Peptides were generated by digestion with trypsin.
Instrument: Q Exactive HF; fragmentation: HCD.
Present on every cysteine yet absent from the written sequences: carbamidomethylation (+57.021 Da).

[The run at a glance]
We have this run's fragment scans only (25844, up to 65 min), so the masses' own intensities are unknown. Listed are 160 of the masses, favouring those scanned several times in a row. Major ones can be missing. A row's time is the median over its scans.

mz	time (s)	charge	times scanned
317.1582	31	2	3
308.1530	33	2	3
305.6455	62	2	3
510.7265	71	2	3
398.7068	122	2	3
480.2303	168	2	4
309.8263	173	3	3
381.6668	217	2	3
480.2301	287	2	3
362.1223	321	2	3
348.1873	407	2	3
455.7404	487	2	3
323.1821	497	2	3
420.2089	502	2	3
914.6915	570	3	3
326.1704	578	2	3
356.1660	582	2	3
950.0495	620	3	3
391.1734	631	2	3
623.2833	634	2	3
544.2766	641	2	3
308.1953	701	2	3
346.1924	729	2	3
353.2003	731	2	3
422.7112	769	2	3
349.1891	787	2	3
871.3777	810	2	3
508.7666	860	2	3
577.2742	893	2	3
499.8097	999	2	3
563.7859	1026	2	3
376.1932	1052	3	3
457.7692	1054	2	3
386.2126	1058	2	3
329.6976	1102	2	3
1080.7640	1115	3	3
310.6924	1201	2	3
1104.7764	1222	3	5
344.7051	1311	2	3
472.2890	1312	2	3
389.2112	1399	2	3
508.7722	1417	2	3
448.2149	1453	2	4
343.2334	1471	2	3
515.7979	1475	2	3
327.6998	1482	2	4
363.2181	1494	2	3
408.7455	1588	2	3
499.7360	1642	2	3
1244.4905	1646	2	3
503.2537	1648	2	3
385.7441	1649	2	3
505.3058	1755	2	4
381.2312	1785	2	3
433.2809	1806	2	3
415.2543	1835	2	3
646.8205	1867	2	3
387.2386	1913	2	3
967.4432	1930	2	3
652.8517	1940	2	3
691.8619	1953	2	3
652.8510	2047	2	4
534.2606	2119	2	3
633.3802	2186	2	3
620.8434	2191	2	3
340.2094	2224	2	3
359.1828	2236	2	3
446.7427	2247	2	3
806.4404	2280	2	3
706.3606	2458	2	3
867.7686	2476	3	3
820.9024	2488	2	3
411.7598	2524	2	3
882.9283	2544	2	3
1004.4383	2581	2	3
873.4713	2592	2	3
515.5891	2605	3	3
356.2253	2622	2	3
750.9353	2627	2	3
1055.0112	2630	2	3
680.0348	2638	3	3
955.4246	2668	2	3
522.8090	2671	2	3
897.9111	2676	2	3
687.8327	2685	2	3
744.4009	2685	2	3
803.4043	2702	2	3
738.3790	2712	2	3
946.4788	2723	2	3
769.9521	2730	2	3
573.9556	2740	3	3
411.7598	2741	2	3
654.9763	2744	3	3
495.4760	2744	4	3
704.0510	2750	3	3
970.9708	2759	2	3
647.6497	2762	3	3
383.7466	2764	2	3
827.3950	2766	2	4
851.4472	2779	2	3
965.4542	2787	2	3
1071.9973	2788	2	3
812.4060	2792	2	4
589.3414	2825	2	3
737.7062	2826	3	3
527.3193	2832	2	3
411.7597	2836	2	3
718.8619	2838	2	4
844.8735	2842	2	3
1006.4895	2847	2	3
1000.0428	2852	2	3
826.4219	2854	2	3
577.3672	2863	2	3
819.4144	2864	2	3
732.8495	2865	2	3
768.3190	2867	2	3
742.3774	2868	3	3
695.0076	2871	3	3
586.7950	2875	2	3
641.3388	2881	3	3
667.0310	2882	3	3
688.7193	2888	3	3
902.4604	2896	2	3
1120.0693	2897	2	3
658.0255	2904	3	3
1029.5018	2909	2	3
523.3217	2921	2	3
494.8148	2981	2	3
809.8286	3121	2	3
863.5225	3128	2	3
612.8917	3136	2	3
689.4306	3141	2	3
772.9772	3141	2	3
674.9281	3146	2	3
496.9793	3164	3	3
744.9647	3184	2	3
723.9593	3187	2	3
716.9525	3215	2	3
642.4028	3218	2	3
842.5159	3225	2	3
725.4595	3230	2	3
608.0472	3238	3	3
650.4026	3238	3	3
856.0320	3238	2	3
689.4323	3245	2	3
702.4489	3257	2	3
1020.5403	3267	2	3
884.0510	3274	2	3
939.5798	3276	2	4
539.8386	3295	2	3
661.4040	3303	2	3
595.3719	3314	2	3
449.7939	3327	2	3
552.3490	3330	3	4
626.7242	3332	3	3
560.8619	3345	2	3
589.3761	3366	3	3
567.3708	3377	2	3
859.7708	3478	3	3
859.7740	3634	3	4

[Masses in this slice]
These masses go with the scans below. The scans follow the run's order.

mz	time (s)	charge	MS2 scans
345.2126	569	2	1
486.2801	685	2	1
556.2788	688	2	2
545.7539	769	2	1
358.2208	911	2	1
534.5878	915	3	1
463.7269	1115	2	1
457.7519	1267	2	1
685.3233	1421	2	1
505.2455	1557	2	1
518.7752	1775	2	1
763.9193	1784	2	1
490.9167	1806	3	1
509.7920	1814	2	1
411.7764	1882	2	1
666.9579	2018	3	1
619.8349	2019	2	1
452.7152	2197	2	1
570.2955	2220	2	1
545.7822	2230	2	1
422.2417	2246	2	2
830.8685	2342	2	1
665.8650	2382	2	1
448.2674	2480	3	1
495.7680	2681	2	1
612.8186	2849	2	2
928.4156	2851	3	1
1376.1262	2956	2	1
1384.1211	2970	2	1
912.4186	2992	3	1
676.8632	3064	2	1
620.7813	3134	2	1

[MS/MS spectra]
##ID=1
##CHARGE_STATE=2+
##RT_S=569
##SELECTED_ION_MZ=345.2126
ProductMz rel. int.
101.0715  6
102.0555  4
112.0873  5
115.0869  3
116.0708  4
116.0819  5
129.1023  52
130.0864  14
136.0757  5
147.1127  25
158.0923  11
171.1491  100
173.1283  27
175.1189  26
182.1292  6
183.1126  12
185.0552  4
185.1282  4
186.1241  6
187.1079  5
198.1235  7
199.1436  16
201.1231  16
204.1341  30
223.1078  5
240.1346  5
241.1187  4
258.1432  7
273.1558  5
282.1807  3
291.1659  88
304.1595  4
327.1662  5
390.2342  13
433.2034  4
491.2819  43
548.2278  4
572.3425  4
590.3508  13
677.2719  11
Candidate sequences:
1. VVTVSGK: 99%
Annotation: 129.10 = y1-H2O, 130.09 = y1-NH3, 147.11 = y1, 171.15 = a2, 173.13 = int(VT-CO), 183.11 = int(VT-H2O), 186.12 = y2-H2O, 187.11 = y2-NH3, 199.14 = b2, 201.12 = int(VT), 204.13 = y2, 273.16 = y3-H2O, 282.18 = b3-H2O, 291.17 = y3, 390.23 = y4, 491.28 = y5, 572.34 = y6-H2O, 590.35 = y6

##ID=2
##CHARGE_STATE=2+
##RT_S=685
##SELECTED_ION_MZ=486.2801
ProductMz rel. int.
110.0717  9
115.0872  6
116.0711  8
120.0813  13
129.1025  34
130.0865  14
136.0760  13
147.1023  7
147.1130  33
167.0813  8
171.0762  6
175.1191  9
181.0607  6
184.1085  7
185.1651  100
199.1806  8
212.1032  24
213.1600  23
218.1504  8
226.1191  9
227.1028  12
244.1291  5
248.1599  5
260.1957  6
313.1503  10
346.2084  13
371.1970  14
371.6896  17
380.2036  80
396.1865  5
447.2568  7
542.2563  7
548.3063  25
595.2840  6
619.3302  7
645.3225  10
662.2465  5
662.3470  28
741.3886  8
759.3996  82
Candidate sequences:
1. IVPNTTGAAK: 99%
Annotation: 129.10 = y1-H2O, 130.09 = y1-NH3, 147.11 = y1, 184.11 = int(PN-CO), 185.17 = a2, 212.10 = int(PN), 213.16 = b2, 218.15 = y2, 313.15 = int(PNT), 346.21 = y4, 371.20 = y8-H2O^2, 371.69 = y8-NH3^2, 380.20 = y8^2, 447.26 = y5, 542.26 = int(PNTTGA), 548.31 = y6, 645.32 = y7-NH3, 662.35 = y7, 741.39 = y8-H2O, 759.40 = y8

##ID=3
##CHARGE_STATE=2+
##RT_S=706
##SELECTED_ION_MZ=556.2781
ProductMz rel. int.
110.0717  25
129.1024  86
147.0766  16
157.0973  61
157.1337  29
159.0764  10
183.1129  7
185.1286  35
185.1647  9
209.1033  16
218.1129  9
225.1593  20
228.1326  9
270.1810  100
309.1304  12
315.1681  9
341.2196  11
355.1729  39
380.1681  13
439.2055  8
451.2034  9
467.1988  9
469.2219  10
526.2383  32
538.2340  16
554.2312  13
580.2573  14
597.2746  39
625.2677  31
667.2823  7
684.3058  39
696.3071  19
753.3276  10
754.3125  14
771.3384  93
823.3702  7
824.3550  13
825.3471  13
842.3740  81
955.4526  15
Candidate sequences:
1. GVIASSAGNHAQ: 99%
Annotation: 110.07 = imm H, 129.10 = a2, 147.08 = y1, 157.10 = b2, 157.13 = int(IA-CO), 159.08 = int(AS), 185.13 = int(IA), 209.10 = int(HA), 218.11 = y2, 270.18 = b3, 309.13 = int(GNH), 341.22 = b4, 355.17 = y3, 380.17 = int(AGNH), 451.20 = y4-H2O, 526.24 = y5, 597.27 = y6, 667.28 = y7-NH3, 684.31 = y7, 753.33 = y8-H2O, 754.31 = y8-NH3, 771.34 = y8, 825.35 = y9-NH3, 842.37 = y9, 955.45 = y10

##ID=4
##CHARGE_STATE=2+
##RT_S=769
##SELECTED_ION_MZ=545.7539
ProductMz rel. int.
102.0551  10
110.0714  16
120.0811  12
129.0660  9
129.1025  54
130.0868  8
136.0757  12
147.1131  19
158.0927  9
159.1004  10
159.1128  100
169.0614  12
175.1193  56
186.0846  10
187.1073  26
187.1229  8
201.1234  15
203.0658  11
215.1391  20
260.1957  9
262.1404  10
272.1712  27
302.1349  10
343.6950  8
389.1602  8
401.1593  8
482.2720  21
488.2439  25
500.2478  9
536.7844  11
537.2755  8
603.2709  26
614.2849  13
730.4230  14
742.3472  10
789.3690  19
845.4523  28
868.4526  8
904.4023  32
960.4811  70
Candidate sequences:
1. SVDSVDSEPR: 99%
Annotation: 102.06 = imm E, 158.09 = y1-NH3, 159.11 = a2, 175.12 = y1, 187.11 = b2, 203.07 = int(DS), 272.17 = y2, 302.13 = b3, 389.16 = b4, 488.24 = b5, 603.27 = b6, 789.37 = y7, 904.40 = y8

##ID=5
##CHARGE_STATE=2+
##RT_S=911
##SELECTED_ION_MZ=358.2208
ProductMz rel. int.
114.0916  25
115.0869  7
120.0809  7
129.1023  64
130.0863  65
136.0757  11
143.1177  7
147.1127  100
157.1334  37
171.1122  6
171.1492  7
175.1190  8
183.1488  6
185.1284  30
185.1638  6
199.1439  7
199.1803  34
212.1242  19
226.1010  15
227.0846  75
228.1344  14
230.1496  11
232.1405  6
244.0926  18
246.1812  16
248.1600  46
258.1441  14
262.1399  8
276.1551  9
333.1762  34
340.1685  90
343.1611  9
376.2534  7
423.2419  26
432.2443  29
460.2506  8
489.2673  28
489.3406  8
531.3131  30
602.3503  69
Candidate sequences:
1. IAVVGEK: 99%
Annotation: 129.10 = y1-H2O, 130.09 = y1-NH3, 143.12 = int(AV-CO), 147.11 = y1, 157.13 = a2, 171.11 = int(AV), 171.15 = int(VV-CO), 185.13 = b2, 199.14 = int(VV), 258.14 = y2-H2O, 276.16 = y2, 333.18 = y3, 432.24 = y4, 531.31 = y5, 602.35 = y6

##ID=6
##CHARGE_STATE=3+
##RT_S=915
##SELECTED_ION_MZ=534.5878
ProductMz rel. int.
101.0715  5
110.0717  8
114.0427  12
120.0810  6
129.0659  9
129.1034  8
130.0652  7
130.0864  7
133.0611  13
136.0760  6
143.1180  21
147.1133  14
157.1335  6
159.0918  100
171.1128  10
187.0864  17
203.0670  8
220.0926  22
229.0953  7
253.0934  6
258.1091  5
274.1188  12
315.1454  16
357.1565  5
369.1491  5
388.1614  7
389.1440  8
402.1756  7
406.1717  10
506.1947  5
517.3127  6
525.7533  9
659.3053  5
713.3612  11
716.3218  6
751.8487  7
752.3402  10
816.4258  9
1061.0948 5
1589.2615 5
Candidate sequences:
1. VANNTGPHAASCFGAK: 90%
Annotation: 110.07 = imm H, 120.08 = imm F, 129.10 = y1-H2O, 130.09 = y1-NH3, 143.12 = a2, 147.11 = y1, 171.11 = b2, 659.31 = y13^2, 716.32 = y14^2, 751.85 = y15^2

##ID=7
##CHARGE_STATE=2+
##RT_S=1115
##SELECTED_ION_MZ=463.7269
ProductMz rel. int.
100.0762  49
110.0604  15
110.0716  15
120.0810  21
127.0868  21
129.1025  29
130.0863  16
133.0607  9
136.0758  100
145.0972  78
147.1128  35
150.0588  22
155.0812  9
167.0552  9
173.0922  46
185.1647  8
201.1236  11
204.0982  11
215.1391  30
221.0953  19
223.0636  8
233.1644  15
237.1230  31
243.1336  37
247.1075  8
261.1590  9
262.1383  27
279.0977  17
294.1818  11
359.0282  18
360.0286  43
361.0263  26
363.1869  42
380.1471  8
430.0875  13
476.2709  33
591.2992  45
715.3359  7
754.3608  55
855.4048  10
Candidate sequences:
1. ATYDITDK: 99%
Annotation: 129.10 = y1-H2O, 130.09 = y1-NH3, 136.08 = imm Y, 145.10 = a2, 147.11 = y1, 155.08 = b2-H2O, 173.09 = b2, 215.14 = int(IT), 262.14 = y2, 279.10 = int(YD), 363.19 = y3, 380.15 = int(TYD), 476.27 = y4, 591.30 = y5, 754.36 = y6, 855.40 = y7

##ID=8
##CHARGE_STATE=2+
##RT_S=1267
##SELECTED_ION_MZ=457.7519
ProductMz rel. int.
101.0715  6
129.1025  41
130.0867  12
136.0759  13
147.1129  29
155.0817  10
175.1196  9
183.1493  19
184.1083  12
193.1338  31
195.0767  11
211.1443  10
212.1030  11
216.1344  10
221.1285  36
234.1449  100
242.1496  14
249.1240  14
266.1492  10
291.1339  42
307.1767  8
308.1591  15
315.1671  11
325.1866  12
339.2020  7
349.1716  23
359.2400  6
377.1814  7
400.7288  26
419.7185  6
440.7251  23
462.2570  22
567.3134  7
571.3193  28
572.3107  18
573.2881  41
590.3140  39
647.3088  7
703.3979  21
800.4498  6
Candidate sequences:
1. NPLQLDSK: 50%
2. NPLQIDSK: 50%
Mass alone cannot separate the I and L versions.
Annotation under the best match: 101.07 = imm Q, 129.10 = y1-H2O, 130.09 = y1-NH3, 147.11 = y1, 183.15 = int(PL-CO), 184.11 = a2, 195.08 = b2-NH3, 211.14 = int(PL), 212.10 = b2, 216.13 = y2-H2O, 234.14 = y2, 242.15 = int(LQ), 307.18 = b3-H2O, 308.16 = b3-NH3, 325.19 = b3, 339.20 = int(PLQ), 349.17 = y3, 400.73 = y7^2, 462.26 = y4, 567.31 = int(PLQLD), 573.29 = y5-NH3, 590.31 = y5, 703.40 = y6, 800.45 = y7

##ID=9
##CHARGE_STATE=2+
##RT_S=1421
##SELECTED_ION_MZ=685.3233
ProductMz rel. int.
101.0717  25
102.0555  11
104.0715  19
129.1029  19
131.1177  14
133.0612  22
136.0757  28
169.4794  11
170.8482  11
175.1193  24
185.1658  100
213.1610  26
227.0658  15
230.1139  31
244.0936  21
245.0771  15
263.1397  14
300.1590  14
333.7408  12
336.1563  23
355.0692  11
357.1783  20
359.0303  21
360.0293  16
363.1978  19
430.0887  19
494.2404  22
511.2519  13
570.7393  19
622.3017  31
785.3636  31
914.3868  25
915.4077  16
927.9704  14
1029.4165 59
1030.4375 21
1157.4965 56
Candidate sequences:
1. VIQDEYQMSTR: 99%
Annotation: 101.07 = imm Q, 102.06 = imm E, 136.08 = imm Y, 175.12 = y1, 185.17 = a2, 213.16 = b2, 227.07 = int(DE-H2O), 244.09 = int(QD), 245.08 = int(DE), 357.18 = int(IQD), 363.20 = y3, 494.24 = y4, 570.74 = y9-NH3^2, 622.30 = y5, 785.36 = y6, 914.39 = y7, 1029.42 = y8, 1157.50 = y9

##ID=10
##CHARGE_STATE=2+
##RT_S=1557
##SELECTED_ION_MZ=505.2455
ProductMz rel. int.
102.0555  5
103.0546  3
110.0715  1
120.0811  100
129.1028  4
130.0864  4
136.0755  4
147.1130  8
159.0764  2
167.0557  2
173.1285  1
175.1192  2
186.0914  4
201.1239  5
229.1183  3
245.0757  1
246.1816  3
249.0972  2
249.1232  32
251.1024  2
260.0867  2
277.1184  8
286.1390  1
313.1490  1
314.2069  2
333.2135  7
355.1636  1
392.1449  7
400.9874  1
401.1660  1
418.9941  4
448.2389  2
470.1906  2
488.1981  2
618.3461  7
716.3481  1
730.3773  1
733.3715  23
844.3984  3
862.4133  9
Candidate sequences:
1. FEDLGDSVK: 99%
Annotation: 102.06 = imm E, 120.08 = imm F, 129.10 = y1-H2O, 130.09 = y1-NH3, 147.11 = y1, 201.12 = int(DL-CO), 229.12 = int(DL), 245.08 = int(ED), 246.18 = y2, 249.12 = a2, 260.09 = int(GDS), 277.12 = b2, 286.14 = int(DLG), 333.21 = y3, 392.14 = b3, 401.17 = int(DLGD), 448.24 = y4, 618.35 = y6, 716.35 = y7-NH3, 733.37 = y7, 844.40 = y8-H2O, 862.41 = y8

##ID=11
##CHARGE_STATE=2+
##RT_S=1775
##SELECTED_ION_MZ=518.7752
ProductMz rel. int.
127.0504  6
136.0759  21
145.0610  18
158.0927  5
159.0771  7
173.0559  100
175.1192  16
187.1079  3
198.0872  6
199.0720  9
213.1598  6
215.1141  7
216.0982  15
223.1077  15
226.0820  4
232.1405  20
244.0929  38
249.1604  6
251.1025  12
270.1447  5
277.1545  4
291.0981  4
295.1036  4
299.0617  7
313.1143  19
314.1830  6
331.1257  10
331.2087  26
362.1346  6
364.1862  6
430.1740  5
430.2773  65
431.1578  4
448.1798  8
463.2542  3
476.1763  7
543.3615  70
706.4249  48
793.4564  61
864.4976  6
Candidate sequences:
1. DGASYIVVGR: 99%
Annotation: 136.08 = imm Y, 145.06 = a2, 158.09 = y1-NH3, 159.08 = int(AS), 173.06 = b2, 175.12 = y1, 213.16 = int(IV), 215.11 = y2-NH3, 216.10 = a3, 223.11 = int(SY-CO), 226.08 = b3-H2O, 232.14 = y2, 244.09 = b3, 249.16 = int(YI-CO), 251.10 = int(SY), 277.15 = int(YI), 313.11 = b4-H2O, 314.18 = y3-NH3, 331.13 = b4, 331.21 = y3, 364.19 = int(SYI), 430.28 = y4, 463.25 = int(SYIV), 476.18 = b5-H2O, 543.36 = y5, 706.42 = y6, 793.46 = y7, 864.50 = y8

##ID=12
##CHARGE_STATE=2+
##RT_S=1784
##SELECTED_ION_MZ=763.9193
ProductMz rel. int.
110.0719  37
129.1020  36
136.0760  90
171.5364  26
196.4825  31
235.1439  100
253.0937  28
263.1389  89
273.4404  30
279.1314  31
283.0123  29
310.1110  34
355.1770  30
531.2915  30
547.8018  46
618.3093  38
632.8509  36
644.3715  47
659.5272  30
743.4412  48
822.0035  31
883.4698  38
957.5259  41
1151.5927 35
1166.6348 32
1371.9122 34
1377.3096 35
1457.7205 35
Candidate sequences:
1. VYIGHDVVIGNNVK: 90%
Annotation: 110.07 = imm H, 129.10 = y1-H2O, 136.08 = imm Y, 235.14 = a2, 253.09 = int(HD), 263.14 = b2, 531.29 = y5, 547.80 = y10^2, 632.85 = y12^2, 644.37 = y6, 743.44 = y7, 883.47 = b8, 957.53 = y9

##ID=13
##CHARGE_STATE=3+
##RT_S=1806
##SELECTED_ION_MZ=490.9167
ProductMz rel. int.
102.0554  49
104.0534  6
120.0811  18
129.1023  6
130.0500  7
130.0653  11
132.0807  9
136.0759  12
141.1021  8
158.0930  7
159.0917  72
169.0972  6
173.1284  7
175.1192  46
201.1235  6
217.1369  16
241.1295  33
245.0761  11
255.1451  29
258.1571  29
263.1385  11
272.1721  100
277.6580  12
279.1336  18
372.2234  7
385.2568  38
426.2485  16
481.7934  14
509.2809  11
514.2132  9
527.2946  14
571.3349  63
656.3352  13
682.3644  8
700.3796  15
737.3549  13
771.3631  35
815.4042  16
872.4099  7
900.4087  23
Candidate sequences:
1. TRPATEDEWIPR: 99%
Annotation: 102.06 = imm E, 141.10 = int(PA-CO), 158.09 = y1-NH3, 159.09 = imm W, 169.10 = int(PA), 175.12 = y1, 241.13 = b2-NH3, 245.08 = int(ED), 255.15 = y2-NH3, 258.16 = b2, 272.17 = y2, 277.66 = y4-NH3^2, 385.26 = y3, 426.25 = b4, 509.28 = b5-H2O, 514.21 = int(PATED), 527.29 = b5, 571.33 = y4, 656.34 = b6, 682.36 = y5-H2O, 700.38 = y5, 771.36 = b7, 815.40 = y6, 872.41 = a8, 900.41 = b8

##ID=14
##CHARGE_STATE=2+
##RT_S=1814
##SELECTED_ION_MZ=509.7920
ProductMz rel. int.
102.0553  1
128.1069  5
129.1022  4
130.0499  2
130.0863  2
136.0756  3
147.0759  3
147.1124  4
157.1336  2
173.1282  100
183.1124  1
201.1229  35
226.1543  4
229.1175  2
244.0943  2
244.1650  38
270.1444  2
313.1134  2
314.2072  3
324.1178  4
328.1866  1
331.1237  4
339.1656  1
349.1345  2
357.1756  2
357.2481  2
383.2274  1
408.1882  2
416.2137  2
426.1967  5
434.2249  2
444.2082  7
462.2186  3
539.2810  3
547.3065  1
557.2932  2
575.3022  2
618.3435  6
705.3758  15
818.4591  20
Candidate sequences:
1. SILSSSSIPK: 99%
Annotation: 129.10 = y1-H2O, 130.09 = y1-NH3, 147.11 = y1, 173.13 = a2, 183.11 = b2-H2O, 201.12 = b2, 226.15 = y2-H2O, 244.17 = y2, 314.21 = b3, 349.13 = int(SSSS), 357.25 = y3, 383.23 = b4-H2O, 547.31 = a6, 557.29 = b6-H2O, 575.30 = b6, 618.34 = y6, 705.38 = y7, 818.46 = y8

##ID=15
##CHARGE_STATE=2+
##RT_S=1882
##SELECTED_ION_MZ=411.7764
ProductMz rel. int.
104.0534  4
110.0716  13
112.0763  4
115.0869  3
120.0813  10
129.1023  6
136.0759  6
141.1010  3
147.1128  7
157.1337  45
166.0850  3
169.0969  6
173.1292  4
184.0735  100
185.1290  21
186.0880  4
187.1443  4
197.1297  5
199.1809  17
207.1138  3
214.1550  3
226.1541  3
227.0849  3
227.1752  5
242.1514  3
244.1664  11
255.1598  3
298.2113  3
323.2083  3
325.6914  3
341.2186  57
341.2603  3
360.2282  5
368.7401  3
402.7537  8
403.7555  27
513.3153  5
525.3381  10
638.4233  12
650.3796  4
Candidate sequences:
1. ALIIAPPK: 98%
Annotation: 129.10 = y1-H2O, 147.11 = y1, 157.13 = a2, 185.13 = b2, 226.15 = y2-H2O, 244.17 = y2, 298.21 = b3, 323.21 = y3-H2O, 341.22 = y3, 525.34 = y5, 638.42 = y6

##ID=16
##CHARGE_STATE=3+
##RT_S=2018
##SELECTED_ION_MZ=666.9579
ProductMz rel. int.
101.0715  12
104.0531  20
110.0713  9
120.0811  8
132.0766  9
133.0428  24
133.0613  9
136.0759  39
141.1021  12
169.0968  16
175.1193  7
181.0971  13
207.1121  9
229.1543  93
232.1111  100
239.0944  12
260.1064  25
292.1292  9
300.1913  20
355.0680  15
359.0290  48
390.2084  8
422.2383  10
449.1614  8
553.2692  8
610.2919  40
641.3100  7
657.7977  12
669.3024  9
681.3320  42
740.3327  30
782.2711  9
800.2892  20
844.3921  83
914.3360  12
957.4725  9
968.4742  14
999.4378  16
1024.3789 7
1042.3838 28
Candidate sequences:
1. EDHADTMNQIYAGYASGR: 99%
Annotation: 101.07 = imm Q, 104.05 = imm M, 110.07 = imm H, 136.08 = imm Y, 175.12 = y1, 292.13 = int(YAG), 390.21 = y4, 449.16 = b8-NH3^2, 553.27 = y5, 610.29 = y6, 681.33 = y7, 782.27 = b7-H2O, 800.29 = b7, 844.39 = y8, 914.34 = b8, 957.47 = y9, 1024.38 = b9-H2O, 1042.38 = b9

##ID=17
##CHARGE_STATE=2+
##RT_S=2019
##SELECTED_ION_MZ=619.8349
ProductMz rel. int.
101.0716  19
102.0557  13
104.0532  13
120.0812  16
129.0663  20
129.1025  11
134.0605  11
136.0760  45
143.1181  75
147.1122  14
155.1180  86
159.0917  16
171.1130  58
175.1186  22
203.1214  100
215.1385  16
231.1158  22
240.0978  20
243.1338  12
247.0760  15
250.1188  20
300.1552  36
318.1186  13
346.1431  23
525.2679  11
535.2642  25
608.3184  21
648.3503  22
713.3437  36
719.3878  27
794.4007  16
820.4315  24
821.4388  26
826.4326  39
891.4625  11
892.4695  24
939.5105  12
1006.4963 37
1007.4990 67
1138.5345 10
Candidate sequences:
1. GIEIISTGGTYK: 99%
Annotation: 102.06 = imm E, 129.10 = y1-H2O, 136.08 = imm Y, 143.12 = a2, 147.11 = y1, 171.11 = b2, 300.16 = b3, 525.27 = y5, 713.34 = y7, 826.43 = y8, 939.51 = y9

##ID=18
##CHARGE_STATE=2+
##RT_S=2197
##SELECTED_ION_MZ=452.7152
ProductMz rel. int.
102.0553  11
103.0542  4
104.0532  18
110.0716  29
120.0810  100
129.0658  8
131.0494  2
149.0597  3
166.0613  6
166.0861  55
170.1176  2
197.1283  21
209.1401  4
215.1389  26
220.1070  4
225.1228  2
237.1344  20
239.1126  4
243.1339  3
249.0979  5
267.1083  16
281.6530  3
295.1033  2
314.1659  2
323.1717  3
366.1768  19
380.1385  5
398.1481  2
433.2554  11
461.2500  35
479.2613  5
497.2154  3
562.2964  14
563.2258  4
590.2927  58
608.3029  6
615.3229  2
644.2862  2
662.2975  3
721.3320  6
Candidate sequences:
1. EIVHEMF: 98%
Annotation: 102.06 = a1, 104.05 = imm M, 110.07 = imm H, 120.08 = imm F, 166.09 = y1, 209.14 = int(VH-CO), 215.14 = a2, 225.12 = b2-H2O, 237.13 = int(VH), 239.11 = int(HE-CO), 243.13 = b2, 249.10 = int(HE-H2O), 267.11 = int(HE), 366.18 = int(VHE), 380.14 = int(HEM-H2O), 398.15 = int(HEM), 461.25 = b4-H2O, 479.26 = b4, 497.22 = int(VHEM), 563.23 = y4, 590.29 = b5-H2O, 608.30 = b5, 644.29 = y5-H2O, 662.30 = y5, 721.33 = b6-H2O

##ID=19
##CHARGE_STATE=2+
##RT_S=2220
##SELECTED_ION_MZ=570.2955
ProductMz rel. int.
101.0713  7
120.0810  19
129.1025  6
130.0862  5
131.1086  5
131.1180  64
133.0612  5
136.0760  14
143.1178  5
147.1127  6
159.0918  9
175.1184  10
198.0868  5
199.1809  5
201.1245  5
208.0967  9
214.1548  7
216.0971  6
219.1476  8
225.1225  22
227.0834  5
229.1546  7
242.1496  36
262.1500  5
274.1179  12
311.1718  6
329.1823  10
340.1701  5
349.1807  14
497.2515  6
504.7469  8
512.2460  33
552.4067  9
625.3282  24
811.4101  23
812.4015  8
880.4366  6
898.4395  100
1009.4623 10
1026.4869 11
Candidate sequences:
1. LQSWLYSSR: 99%
Annotation: 101.07 = imm Q, 136.08 = imm Y, 159.09 = imm W, 175.12 = y1, 198.09 = int(QS-H2O), 214.15 = a2, 216.10 = int(QS), 225.12 = b2-NH3, 242.15 = b2, 262.15 = y2, 274.12 = int(SW), 311.17 = b3-H2O, 329.18 = b3, 349.18 = y3, 497.25 = b4-H2O, 504.75 = y8-H2O^2, 512.25 = y4, 625.33 = y5, 811.41 = y6, 880.44 = y7-H2O, 898.44 = y7, 1009.46 = y8-NH3, 1026.49 = y8

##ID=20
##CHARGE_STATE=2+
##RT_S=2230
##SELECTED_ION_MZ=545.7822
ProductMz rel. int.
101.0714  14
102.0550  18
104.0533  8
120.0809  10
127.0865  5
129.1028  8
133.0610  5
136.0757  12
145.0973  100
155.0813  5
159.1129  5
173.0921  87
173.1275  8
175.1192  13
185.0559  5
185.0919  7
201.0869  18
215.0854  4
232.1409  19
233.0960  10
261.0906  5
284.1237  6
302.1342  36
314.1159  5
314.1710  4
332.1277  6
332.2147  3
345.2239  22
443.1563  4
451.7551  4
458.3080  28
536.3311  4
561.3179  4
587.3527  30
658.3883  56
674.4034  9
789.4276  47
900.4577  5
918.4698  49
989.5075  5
Candidate sequences:
1. TAEMAEILGR: 99%
Annotation: 102.06 = imm E, 104.05 = imm M, 145.10 = a2, 155.08 = b2-H2O, 173.09 = b2, 175.12 = y1, 201.09 = int(AE), 232.14 = y2, 233.10 = int(EM-CO), 261.09 = int(EM), 284.12 = b3-H2O, 302.13 = b3, 314.12 = int(AEM-H2O), 314.17 = int(AEI), 332.13 = int(AEM), 345.22 = y3, 458.31 = y4, 587.35 = y5, 658.39 = y6, 789.43 = y7, 900.46 = y8-H2O, 918.47 = y8, 989.51 = y9

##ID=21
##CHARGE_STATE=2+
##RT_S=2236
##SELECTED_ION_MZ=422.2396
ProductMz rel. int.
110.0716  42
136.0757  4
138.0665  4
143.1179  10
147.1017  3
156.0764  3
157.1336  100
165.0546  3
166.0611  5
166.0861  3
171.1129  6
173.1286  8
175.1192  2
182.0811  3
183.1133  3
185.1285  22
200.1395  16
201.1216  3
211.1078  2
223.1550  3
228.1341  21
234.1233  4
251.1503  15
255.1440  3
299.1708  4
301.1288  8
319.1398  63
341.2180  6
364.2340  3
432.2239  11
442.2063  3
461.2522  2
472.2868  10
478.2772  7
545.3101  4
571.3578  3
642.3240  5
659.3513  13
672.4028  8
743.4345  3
Candidate sequences:
1. ALNIIHY: 98%
Annotation: 110.07 = imm H, 136.08 = imm Y, 157.13 = a2, 182.08 = y1, 185.13 = b2, 200.14 = int(LN-CO), 223.16 = int(IH-CO), 228.13 = int(LN), 251.15 = int(IH), 299.17 = b3, 301.13 = y2-H2O, 319.14 = y2, 341.22 = int(LNI), 364.23 = int(IIH), 432.22 = y3, 478.28 = int(NIIH), 545.31 = y4, 642.32 = y5-NH3, 659.35 = y5

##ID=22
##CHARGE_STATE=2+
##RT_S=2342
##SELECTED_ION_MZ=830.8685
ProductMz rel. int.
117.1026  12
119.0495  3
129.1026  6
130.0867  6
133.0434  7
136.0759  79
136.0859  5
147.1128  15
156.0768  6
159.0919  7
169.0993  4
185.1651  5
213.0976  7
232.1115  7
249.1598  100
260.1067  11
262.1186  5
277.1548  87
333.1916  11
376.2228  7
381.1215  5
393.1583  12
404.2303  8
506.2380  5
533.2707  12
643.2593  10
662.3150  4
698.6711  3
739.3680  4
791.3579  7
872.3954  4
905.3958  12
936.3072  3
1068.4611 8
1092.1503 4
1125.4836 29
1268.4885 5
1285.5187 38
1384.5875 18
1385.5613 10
Candidate sequences:
1. YLVCGYNEEEAWK: 99%
Annotation: 129.10 = y1-H2O, 130.09 = y1-NH3, 133.04 = imm C(cam), 136.08 = imm Y, 147.11 = y1, 159.09 = imm W, 232.11 = int(VC-CO), 249.16 = a2, 260.11 = int(VC), 277.15 = b2, 333.19 = y2, 376.22 = b3, 381.12 = int(CGY), 404.23 = y3, 533.27 = y4, 643.26 = y10^2, 662.32 = y5, 791.36 = y6, 905.40 = y7, 1068.46 = y8, 1125.48 = y9, 1268.49 = y10-NH3, 1285.52 = y10, 1384.59 = y11

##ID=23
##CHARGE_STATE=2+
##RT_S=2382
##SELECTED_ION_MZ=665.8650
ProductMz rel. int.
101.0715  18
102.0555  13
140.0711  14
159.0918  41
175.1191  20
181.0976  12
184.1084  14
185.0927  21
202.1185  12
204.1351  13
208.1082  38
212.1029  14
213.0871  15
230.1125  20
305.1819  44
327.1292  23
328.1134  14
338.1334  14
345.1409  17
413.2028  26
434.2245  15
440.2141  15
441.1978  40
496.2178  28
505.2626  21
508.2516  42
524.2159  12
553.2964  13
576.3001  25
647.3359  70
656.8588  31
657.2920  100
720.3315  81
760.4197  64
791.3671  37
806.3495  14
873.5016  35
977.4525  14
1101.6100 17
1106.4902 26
Candidate sequences:
1. QTDLLIAAAETGK: 99%
Annotation: 101.07 = a1, 102.06 = imm E, 202.12 = a2, 204.14 = y2, 212.10 = b2-H2O, 213.09 = b2-NH3, 230.11 = b2, 305.18 = y3, 327.13 = b3-H2O, 328.11 = b3-NH3, 345.14 = b3, 434.22 = y4, 440.21 = b4-H2O, 441.20 = b4-NH3, 505.26 = y5, 553.30 = b5-H2O, 576.30 = y6, 647.34 = y7, 656.86 = precursor-H2O^2, 760.42 = y8, 873.50 = y9, 1101.61 = y11

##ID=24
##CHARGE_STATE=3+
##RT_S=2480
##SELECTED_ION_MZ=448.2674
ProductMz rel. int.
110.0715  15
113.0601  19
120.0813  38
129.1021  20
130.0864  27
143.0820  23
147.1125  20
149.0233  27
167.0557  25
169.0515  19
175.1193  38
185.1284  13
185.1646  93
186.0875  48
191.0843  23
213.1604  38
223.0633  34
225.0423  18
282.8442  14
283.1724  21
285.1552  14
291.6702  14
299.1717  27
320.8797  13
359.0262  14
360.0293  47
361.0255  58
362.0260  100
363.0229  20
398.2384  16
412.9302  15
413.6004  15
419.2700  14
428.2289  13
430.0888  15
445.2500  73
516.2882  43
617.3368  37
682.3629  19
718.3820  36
Candidate sequences:
1. LVANLLTTAGVNR as its M+1 isotope: 99%
Annotation: 175.12 = y1, 185.16 = a2, 213.16 = b2, 285.16 = int(VAN), 299.17 = int(ANL), 398.24 = b4, 428.23 = y4-NH3, 445.25 = y4, 516.29 = y5, 617.34 = y6, 718.38 = y7

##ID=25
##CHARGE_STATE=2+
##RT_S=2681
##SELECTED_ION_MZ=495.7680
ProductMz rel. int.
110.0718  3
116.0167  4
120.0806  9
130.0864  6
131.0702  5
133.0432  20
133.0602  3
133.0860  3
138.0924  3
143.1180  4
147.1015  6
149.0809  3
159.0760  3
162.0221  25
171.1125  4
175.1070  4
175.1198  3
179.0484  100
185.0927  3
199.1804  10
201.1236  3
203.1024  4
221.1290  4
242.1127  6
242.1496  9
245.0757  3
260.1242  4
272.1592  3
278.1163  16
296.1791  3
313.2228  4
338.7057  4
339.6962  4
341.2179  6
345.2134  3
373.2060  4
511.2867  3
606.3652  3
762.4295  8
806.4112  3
Candidate sequences:
1. TTGLVGLAVC: 99%
Annotation: 133.04 = imm C(cam), 143.12 = int(GL-CO), 159.08 = int(TG), 171.11 = int(GL), 175.11 = a2, 179.05 = y1, 185.09 = b2-H2O, 203.10 = b2, 242.11 = b3-H2O, 242.15 = int(GLA), 260.12 = b3, 272.16 = int(TGL), 278.12 = y2, 341.22 = int(VGLA), 345.21 = a4, 373.21 = b4, 511.29 = b6-H2O

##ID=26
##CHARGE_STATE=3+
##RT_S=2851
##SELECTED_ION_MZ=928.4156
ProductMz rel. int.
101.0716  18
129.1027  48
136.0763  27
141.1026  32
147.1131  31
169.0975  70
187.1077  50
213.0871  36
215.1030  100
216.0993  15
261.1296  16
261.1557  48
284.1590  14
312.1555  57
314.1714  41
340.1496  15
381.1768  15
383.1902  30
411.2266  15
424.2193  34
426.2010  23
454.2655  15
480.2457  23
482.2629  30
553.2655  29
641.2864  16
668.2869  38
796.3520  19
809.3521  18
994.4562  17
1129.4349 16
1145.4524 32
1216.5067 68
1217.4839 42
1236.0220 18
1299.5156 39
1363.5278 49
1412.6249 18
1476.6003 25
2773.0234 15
Candidate sequences:
1. VDVPAPDVNTNGQIM(ox)AW(diox)MQDEYNK: 60%
2. VDVPAPDVNTNGQIM(ox)AWM(diox)QDEYNK: 25%
Same sequence; the site is what is uncertain.
Annotation under the best match: 101.07 = imm Q, 129.10 = y1-H2O, 136.08 = imm Y, 141.10 = int(PA-CO), 147.11 = y1, 169.10 = int(PA), 187.11 = a2, 213.09 = int(PD), 215.10 = b2, 216.10 = int(NT), 261.13 = int(IM(ox)), 261.16 = y2, 312.16 = int(DVP), 314.17 = b3, 381.18 = int(PAPD), 383.19 = int(DVPA), 411.23 = b4, 424.22 = y3, 426.20 = int(PDVN), 454.27 = a5, 480.25 = int(PAPDV), 482.26 = b5, 553.27 = y4, 641.29 = int(PDVNTN), 668.29 = y5, 796.35 = y6, 1145.45 = y8, 1216.51 = y9, 1363.53 = y10, 1412.62 = y11-CH4SO, 1476.60 = y11

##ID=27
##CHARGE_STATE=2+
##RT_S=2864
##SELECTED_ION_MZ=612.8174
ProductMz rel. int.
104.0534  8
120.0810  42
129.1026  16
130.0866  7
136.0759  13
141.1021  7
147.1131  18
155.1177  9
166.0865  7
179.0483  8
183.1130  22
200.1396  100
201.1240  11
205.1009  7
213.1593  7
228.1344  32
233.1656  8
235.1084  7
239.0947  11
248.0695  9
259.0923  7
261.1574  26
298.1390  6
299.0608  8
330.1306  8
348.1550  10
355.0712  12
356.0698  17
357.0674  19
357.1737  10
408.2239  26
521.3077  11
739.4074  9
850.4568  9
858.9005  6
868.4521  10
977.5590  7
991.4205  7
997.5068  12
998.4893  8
Candidate sequences:
1. NLEEAFIFNK: 99%
Annotation: 120.08 = imm F, 129.10 = y1-H2O, 130.09 = y1-NH3, 147.11 = y1, 200.14 = a2, 228.13 = b2, 259.09 = int(EE), 261.16 = y2, 330.13 = int(EEA), 348.16 = int(EAF), 357.17 = b3, 408.22 = y3, 521.31 = y4, 739.41 = y6, 850.46 = y7-H2O, 868.45 = y7, 997.51 = y8

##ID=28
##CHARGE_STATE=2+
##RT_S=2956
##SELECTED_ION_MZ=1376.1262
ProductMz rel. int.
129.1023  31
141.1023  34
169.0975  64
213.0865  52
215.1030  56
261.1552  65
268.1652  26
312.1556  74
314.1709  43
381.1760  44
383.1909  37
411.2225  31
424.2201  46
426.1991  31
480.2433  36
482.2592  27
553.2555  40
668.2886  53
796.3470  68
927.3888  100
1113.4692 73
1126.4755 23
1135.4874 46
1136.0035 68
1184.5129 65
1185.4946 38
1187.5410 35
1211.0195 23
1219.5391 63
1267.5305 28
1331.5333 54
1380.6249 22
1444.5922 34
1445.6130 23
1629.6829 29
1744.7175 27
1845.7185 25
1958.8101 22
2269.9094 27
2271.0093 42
Candidate sequences:
1. VDVPAPDVNTNGQIM(ox)AWMQDEYNK: 99%
Annotation: 129.10 = y1-H2O, 141.10 = int(PA-CO), 169.10 = int(PA), 213.09 = int(PD), 215.10 = b2, 261.16 = y2, 268.17 = int(VPA), 312.16 = int(DVP), 314.17 = b3, 381.18 = int(PAPD), 383.19 = int(DVPA), 411.22 = b4, 424.22 = y3, 426.20 = int(PDVN), 480.24 = int(PAPDV), 482.26 = b5, 553.26 = y4, 668.29 = y5, 796.35 = y6, 927.39 = y7, 1113.47 = y8, 1126.48 = y19-H2O^2, 1135.49 = y19^2, 1184.51 = y9, 1187.54 = y21-CH4SO^2, 1211.02 = y21-NH3^2, 1219.54 = y21^2, 1267.53 = y10-CH4SO, 1331.53 = y10, 1380.62 = y11-CH4SO, 1629.68 = y13, 1958.81 = y16

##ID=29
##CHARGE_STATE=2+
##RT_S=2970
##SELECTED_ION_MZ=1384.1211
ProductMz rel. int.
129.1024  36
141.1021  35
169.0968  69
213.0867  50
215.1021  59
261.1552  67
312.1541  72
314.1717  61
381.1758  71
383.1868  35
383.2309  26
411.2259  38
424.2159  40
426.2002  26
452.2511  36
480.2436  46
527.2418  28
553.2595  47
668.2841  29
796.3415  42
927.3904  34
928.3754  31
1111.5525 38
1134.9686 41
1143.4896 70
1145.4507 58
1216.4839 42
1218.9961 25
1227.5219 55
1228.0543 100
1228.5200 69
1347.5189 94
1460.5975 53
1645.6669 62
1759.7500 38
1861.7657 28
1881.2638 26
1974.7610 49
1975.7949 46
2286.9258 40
Against scan 28, the neutral mass is about 15.99 Da heavier. Shared peaks include that scan's b2, b3, b4, y2, y3, y4, y5 and y6. Shifted by that mass, divided by the ion's charge: scan 28's y10 to 1347.52, y13 to 1645.67, y19^2 to 1143.49, y21^2 to 1227.52.
Candidate sequences:
1. VDVPAPDVNTNGQIMAW(ox)M(ox)QDEYNK: 95%
Annotation: 129.10 = y1-H2O, 141.10 = int(PA-CO), 169.10 = int(PA), 213.09 = int(PD), 215.10 = b2, 261.16 = y2, 312.15 = int(DVP), 314.17 = b3, 381.18 = int(PAPD), 411.23 = b4, 424.22 = y3, 480.24 = int(PAPDV), 527.24 = int(PDVNT), 553.26 = y4, 668.28 = y5, 796.34 = y6, 1134.97 = y19-NH3^2, 1143.49 = y19^2, 1145.45 = y8, 1216.48 = y9, 1219.00 = y21-NH3^2, 1227.52 = y21^2, 1347.52 = y10, 1460.60 = y11, 1645.67 = y13, 1759.75 = y14

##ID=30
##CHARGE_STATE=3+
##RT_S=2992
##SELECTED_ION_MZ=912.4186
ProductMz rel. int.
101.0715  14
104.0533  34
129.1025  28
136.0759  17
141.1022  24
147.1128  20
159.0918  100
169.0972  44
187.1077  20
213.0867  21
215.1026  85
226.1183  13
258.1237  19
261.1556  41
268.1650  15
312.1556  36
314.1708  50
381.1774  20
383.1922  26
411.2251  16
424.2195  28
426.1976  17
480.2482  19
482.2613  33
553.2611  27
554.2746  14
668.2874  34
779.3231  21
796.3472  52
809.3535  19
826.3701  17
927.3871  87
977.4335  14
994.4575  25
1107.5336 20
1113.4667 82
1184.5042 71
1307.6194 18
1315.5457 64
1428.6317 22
Compared with scan 28, the neutral mass is about 16.00 Da lighter. Recurring here: that scan's y2, y3, y4, y5, y6, y7, y8 and y9. Shifted by that mass: scan 28's y10 to 1315.55.
Candidate sequences:
1. VDVPAPDVNTNGQIMAWMQDEYNK: 99%
Annotation: 101.07 = imm Q, 104.05 = imm M, 129.10 = y1-H2O, 136.08 = imm Y, 141.10 = int(PA-CO), 147.11 = y1, 159.09 = imm W, 169.10 = int(PA), 187.11 = a2, 213.09 = int(PD), 215.10 = b2, 258.12 = int(AW), 261.16 = y2, 268.17 = int(VPA), 312.16 = int(DVP), 314.17 = b3, 381.18 = int(PAPD), 383.19 = int(DVPA), 411.23 = b4, 424.22 = y3, 426.20 = int(PDVN), 480.25 = int(PAPDV), 482.26 = b5, 553.26 = y4, 668.29 = y5, 779.32 = y6-NH3, 796.35 = y6, 927.39 = y7, 1113.47 = y8, 1184.50 = y9, 1307.62 = b13, 1315.55 = y10, 1428.63 = y11

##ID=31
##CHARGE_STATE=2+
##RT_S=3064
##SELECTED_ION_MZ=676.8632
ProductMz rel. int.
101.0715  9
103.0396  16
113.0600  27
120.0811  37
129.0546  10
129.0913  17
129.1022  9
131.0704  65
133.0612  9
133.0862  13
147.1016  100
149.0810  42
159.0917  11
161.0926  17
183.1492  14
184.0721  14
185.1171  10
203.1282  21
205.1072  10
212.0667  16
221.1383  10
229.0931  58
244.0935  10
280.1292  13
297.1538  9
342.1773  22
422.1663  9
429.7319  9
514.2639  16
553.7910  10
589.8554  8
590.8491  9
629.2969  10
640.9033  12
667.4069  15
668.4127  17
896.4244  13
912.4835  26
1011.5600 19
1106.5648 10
Candidate sequences:
1. NNLVGLLDGYFK: 90%
Annotation: 120.08 = imm F, 129.10 = y1-H2O, 212.07 = b2-NH3, 229.09 = b2, 342.18 = b3, 514.26 = y4, 629.30 = y5, 912.48 = y8, 1011.56 = y9

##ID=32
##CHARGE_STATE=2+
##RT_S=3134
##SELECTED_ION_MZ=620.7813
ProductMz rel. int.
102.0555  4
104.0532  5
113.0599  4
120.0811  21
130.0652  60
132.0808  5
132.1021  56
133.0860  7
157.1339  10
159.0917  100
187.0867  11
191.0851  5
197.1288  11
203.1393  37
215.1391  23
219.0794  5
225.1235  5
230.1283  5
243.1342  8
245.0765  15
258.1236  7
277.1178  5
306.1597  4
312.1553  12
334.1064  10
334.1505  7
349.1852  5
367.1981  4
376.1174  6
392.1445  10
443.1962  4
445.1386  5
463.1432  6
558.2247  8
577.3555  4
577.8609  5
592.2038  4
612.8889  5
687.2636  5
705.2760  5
Candidate sequences:
1. ELSMDEFWAL: 80%
Annotation: 102.06 = a1, 104.05 = imm M, 120.08 = imm F, 132.10 = y1, 159.09 = imm W, 191.09 = int(SM-CO), 203.14 = y2, 215.14 = a2, 219.08 = int(SM), 225.12 = b2-H2O, 230.13 = int(WA-CO), 243.13 = b2, 245.08 = int(DE), 258.12 = int(WA), 277.12 = int(EF), 312.16 = b3-H2O, 334.11 = int(SMD), 376.12 = int(MDE), 392.14 = int(DEF), 443.20 = b4-H2O, 558.22 = b5-H2O, 687.26 = b6-H2O, 705.28 = b6

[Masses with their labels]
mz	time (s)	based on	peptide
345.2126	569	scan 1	VVTVSGK
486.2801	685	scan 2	IVPNTTGAAK
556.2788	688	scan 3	GVIASSAGNHAQ
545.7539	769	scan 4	SVDSVDSEPR
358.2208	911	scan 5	IAVVGEK
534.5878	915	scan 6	VANNTGPHAASCFGAK
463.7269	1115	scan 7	ATYDITDK
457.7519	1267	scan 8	NPLQLDSK (I or L uncertain)
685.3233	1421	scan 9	VIQDEYQMSTR
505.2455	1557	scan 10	FEDLGDSVK
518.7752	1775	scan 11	DGASYIVVGR
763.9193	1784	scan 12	VYIGHDVVIGNNVK
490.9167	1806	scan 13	TRPATEDEWIPR
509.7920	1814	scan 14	SILSSSSIPK
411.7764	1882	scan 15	ALIIAPPK
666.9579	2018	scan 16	EDHADTMNQIYAGYASGR
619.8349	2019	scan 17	GIEIISTGGTYK
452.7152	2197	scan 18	EIVHEMF
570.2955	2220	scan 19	LQSWLYSSR
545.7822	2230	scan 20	TAEMAEILGR
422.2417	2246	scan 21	ALNIIHY
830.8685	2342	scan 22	YLVCGYNEEEAWK
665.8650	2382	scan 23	QTDLLIAAAETGK
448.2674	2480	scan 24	LVANLLTTAGVNR as its M+1 isotope
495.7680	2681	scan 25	TTGLVGLAVC
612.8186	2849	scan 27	NLEEAFIFNK
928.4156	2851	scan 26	VDVPAPDVNTNGQIM(ox)AW(diox)MQDEYNK (site uncertain)
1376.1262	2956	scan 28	VDVPAPDVNTNGQIM(ox)AWMQDEYNK
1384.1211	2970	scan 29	VDVPAPDVNTNGQIMAW(ox)M(ox)QDEYNK
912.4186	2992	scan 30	VDVPAPDVNTNGQIMAWMQDEYNK
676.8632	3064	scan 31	NNLVGLLDGYFK
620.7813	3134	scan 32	ELSMDEFWAL (uncertain)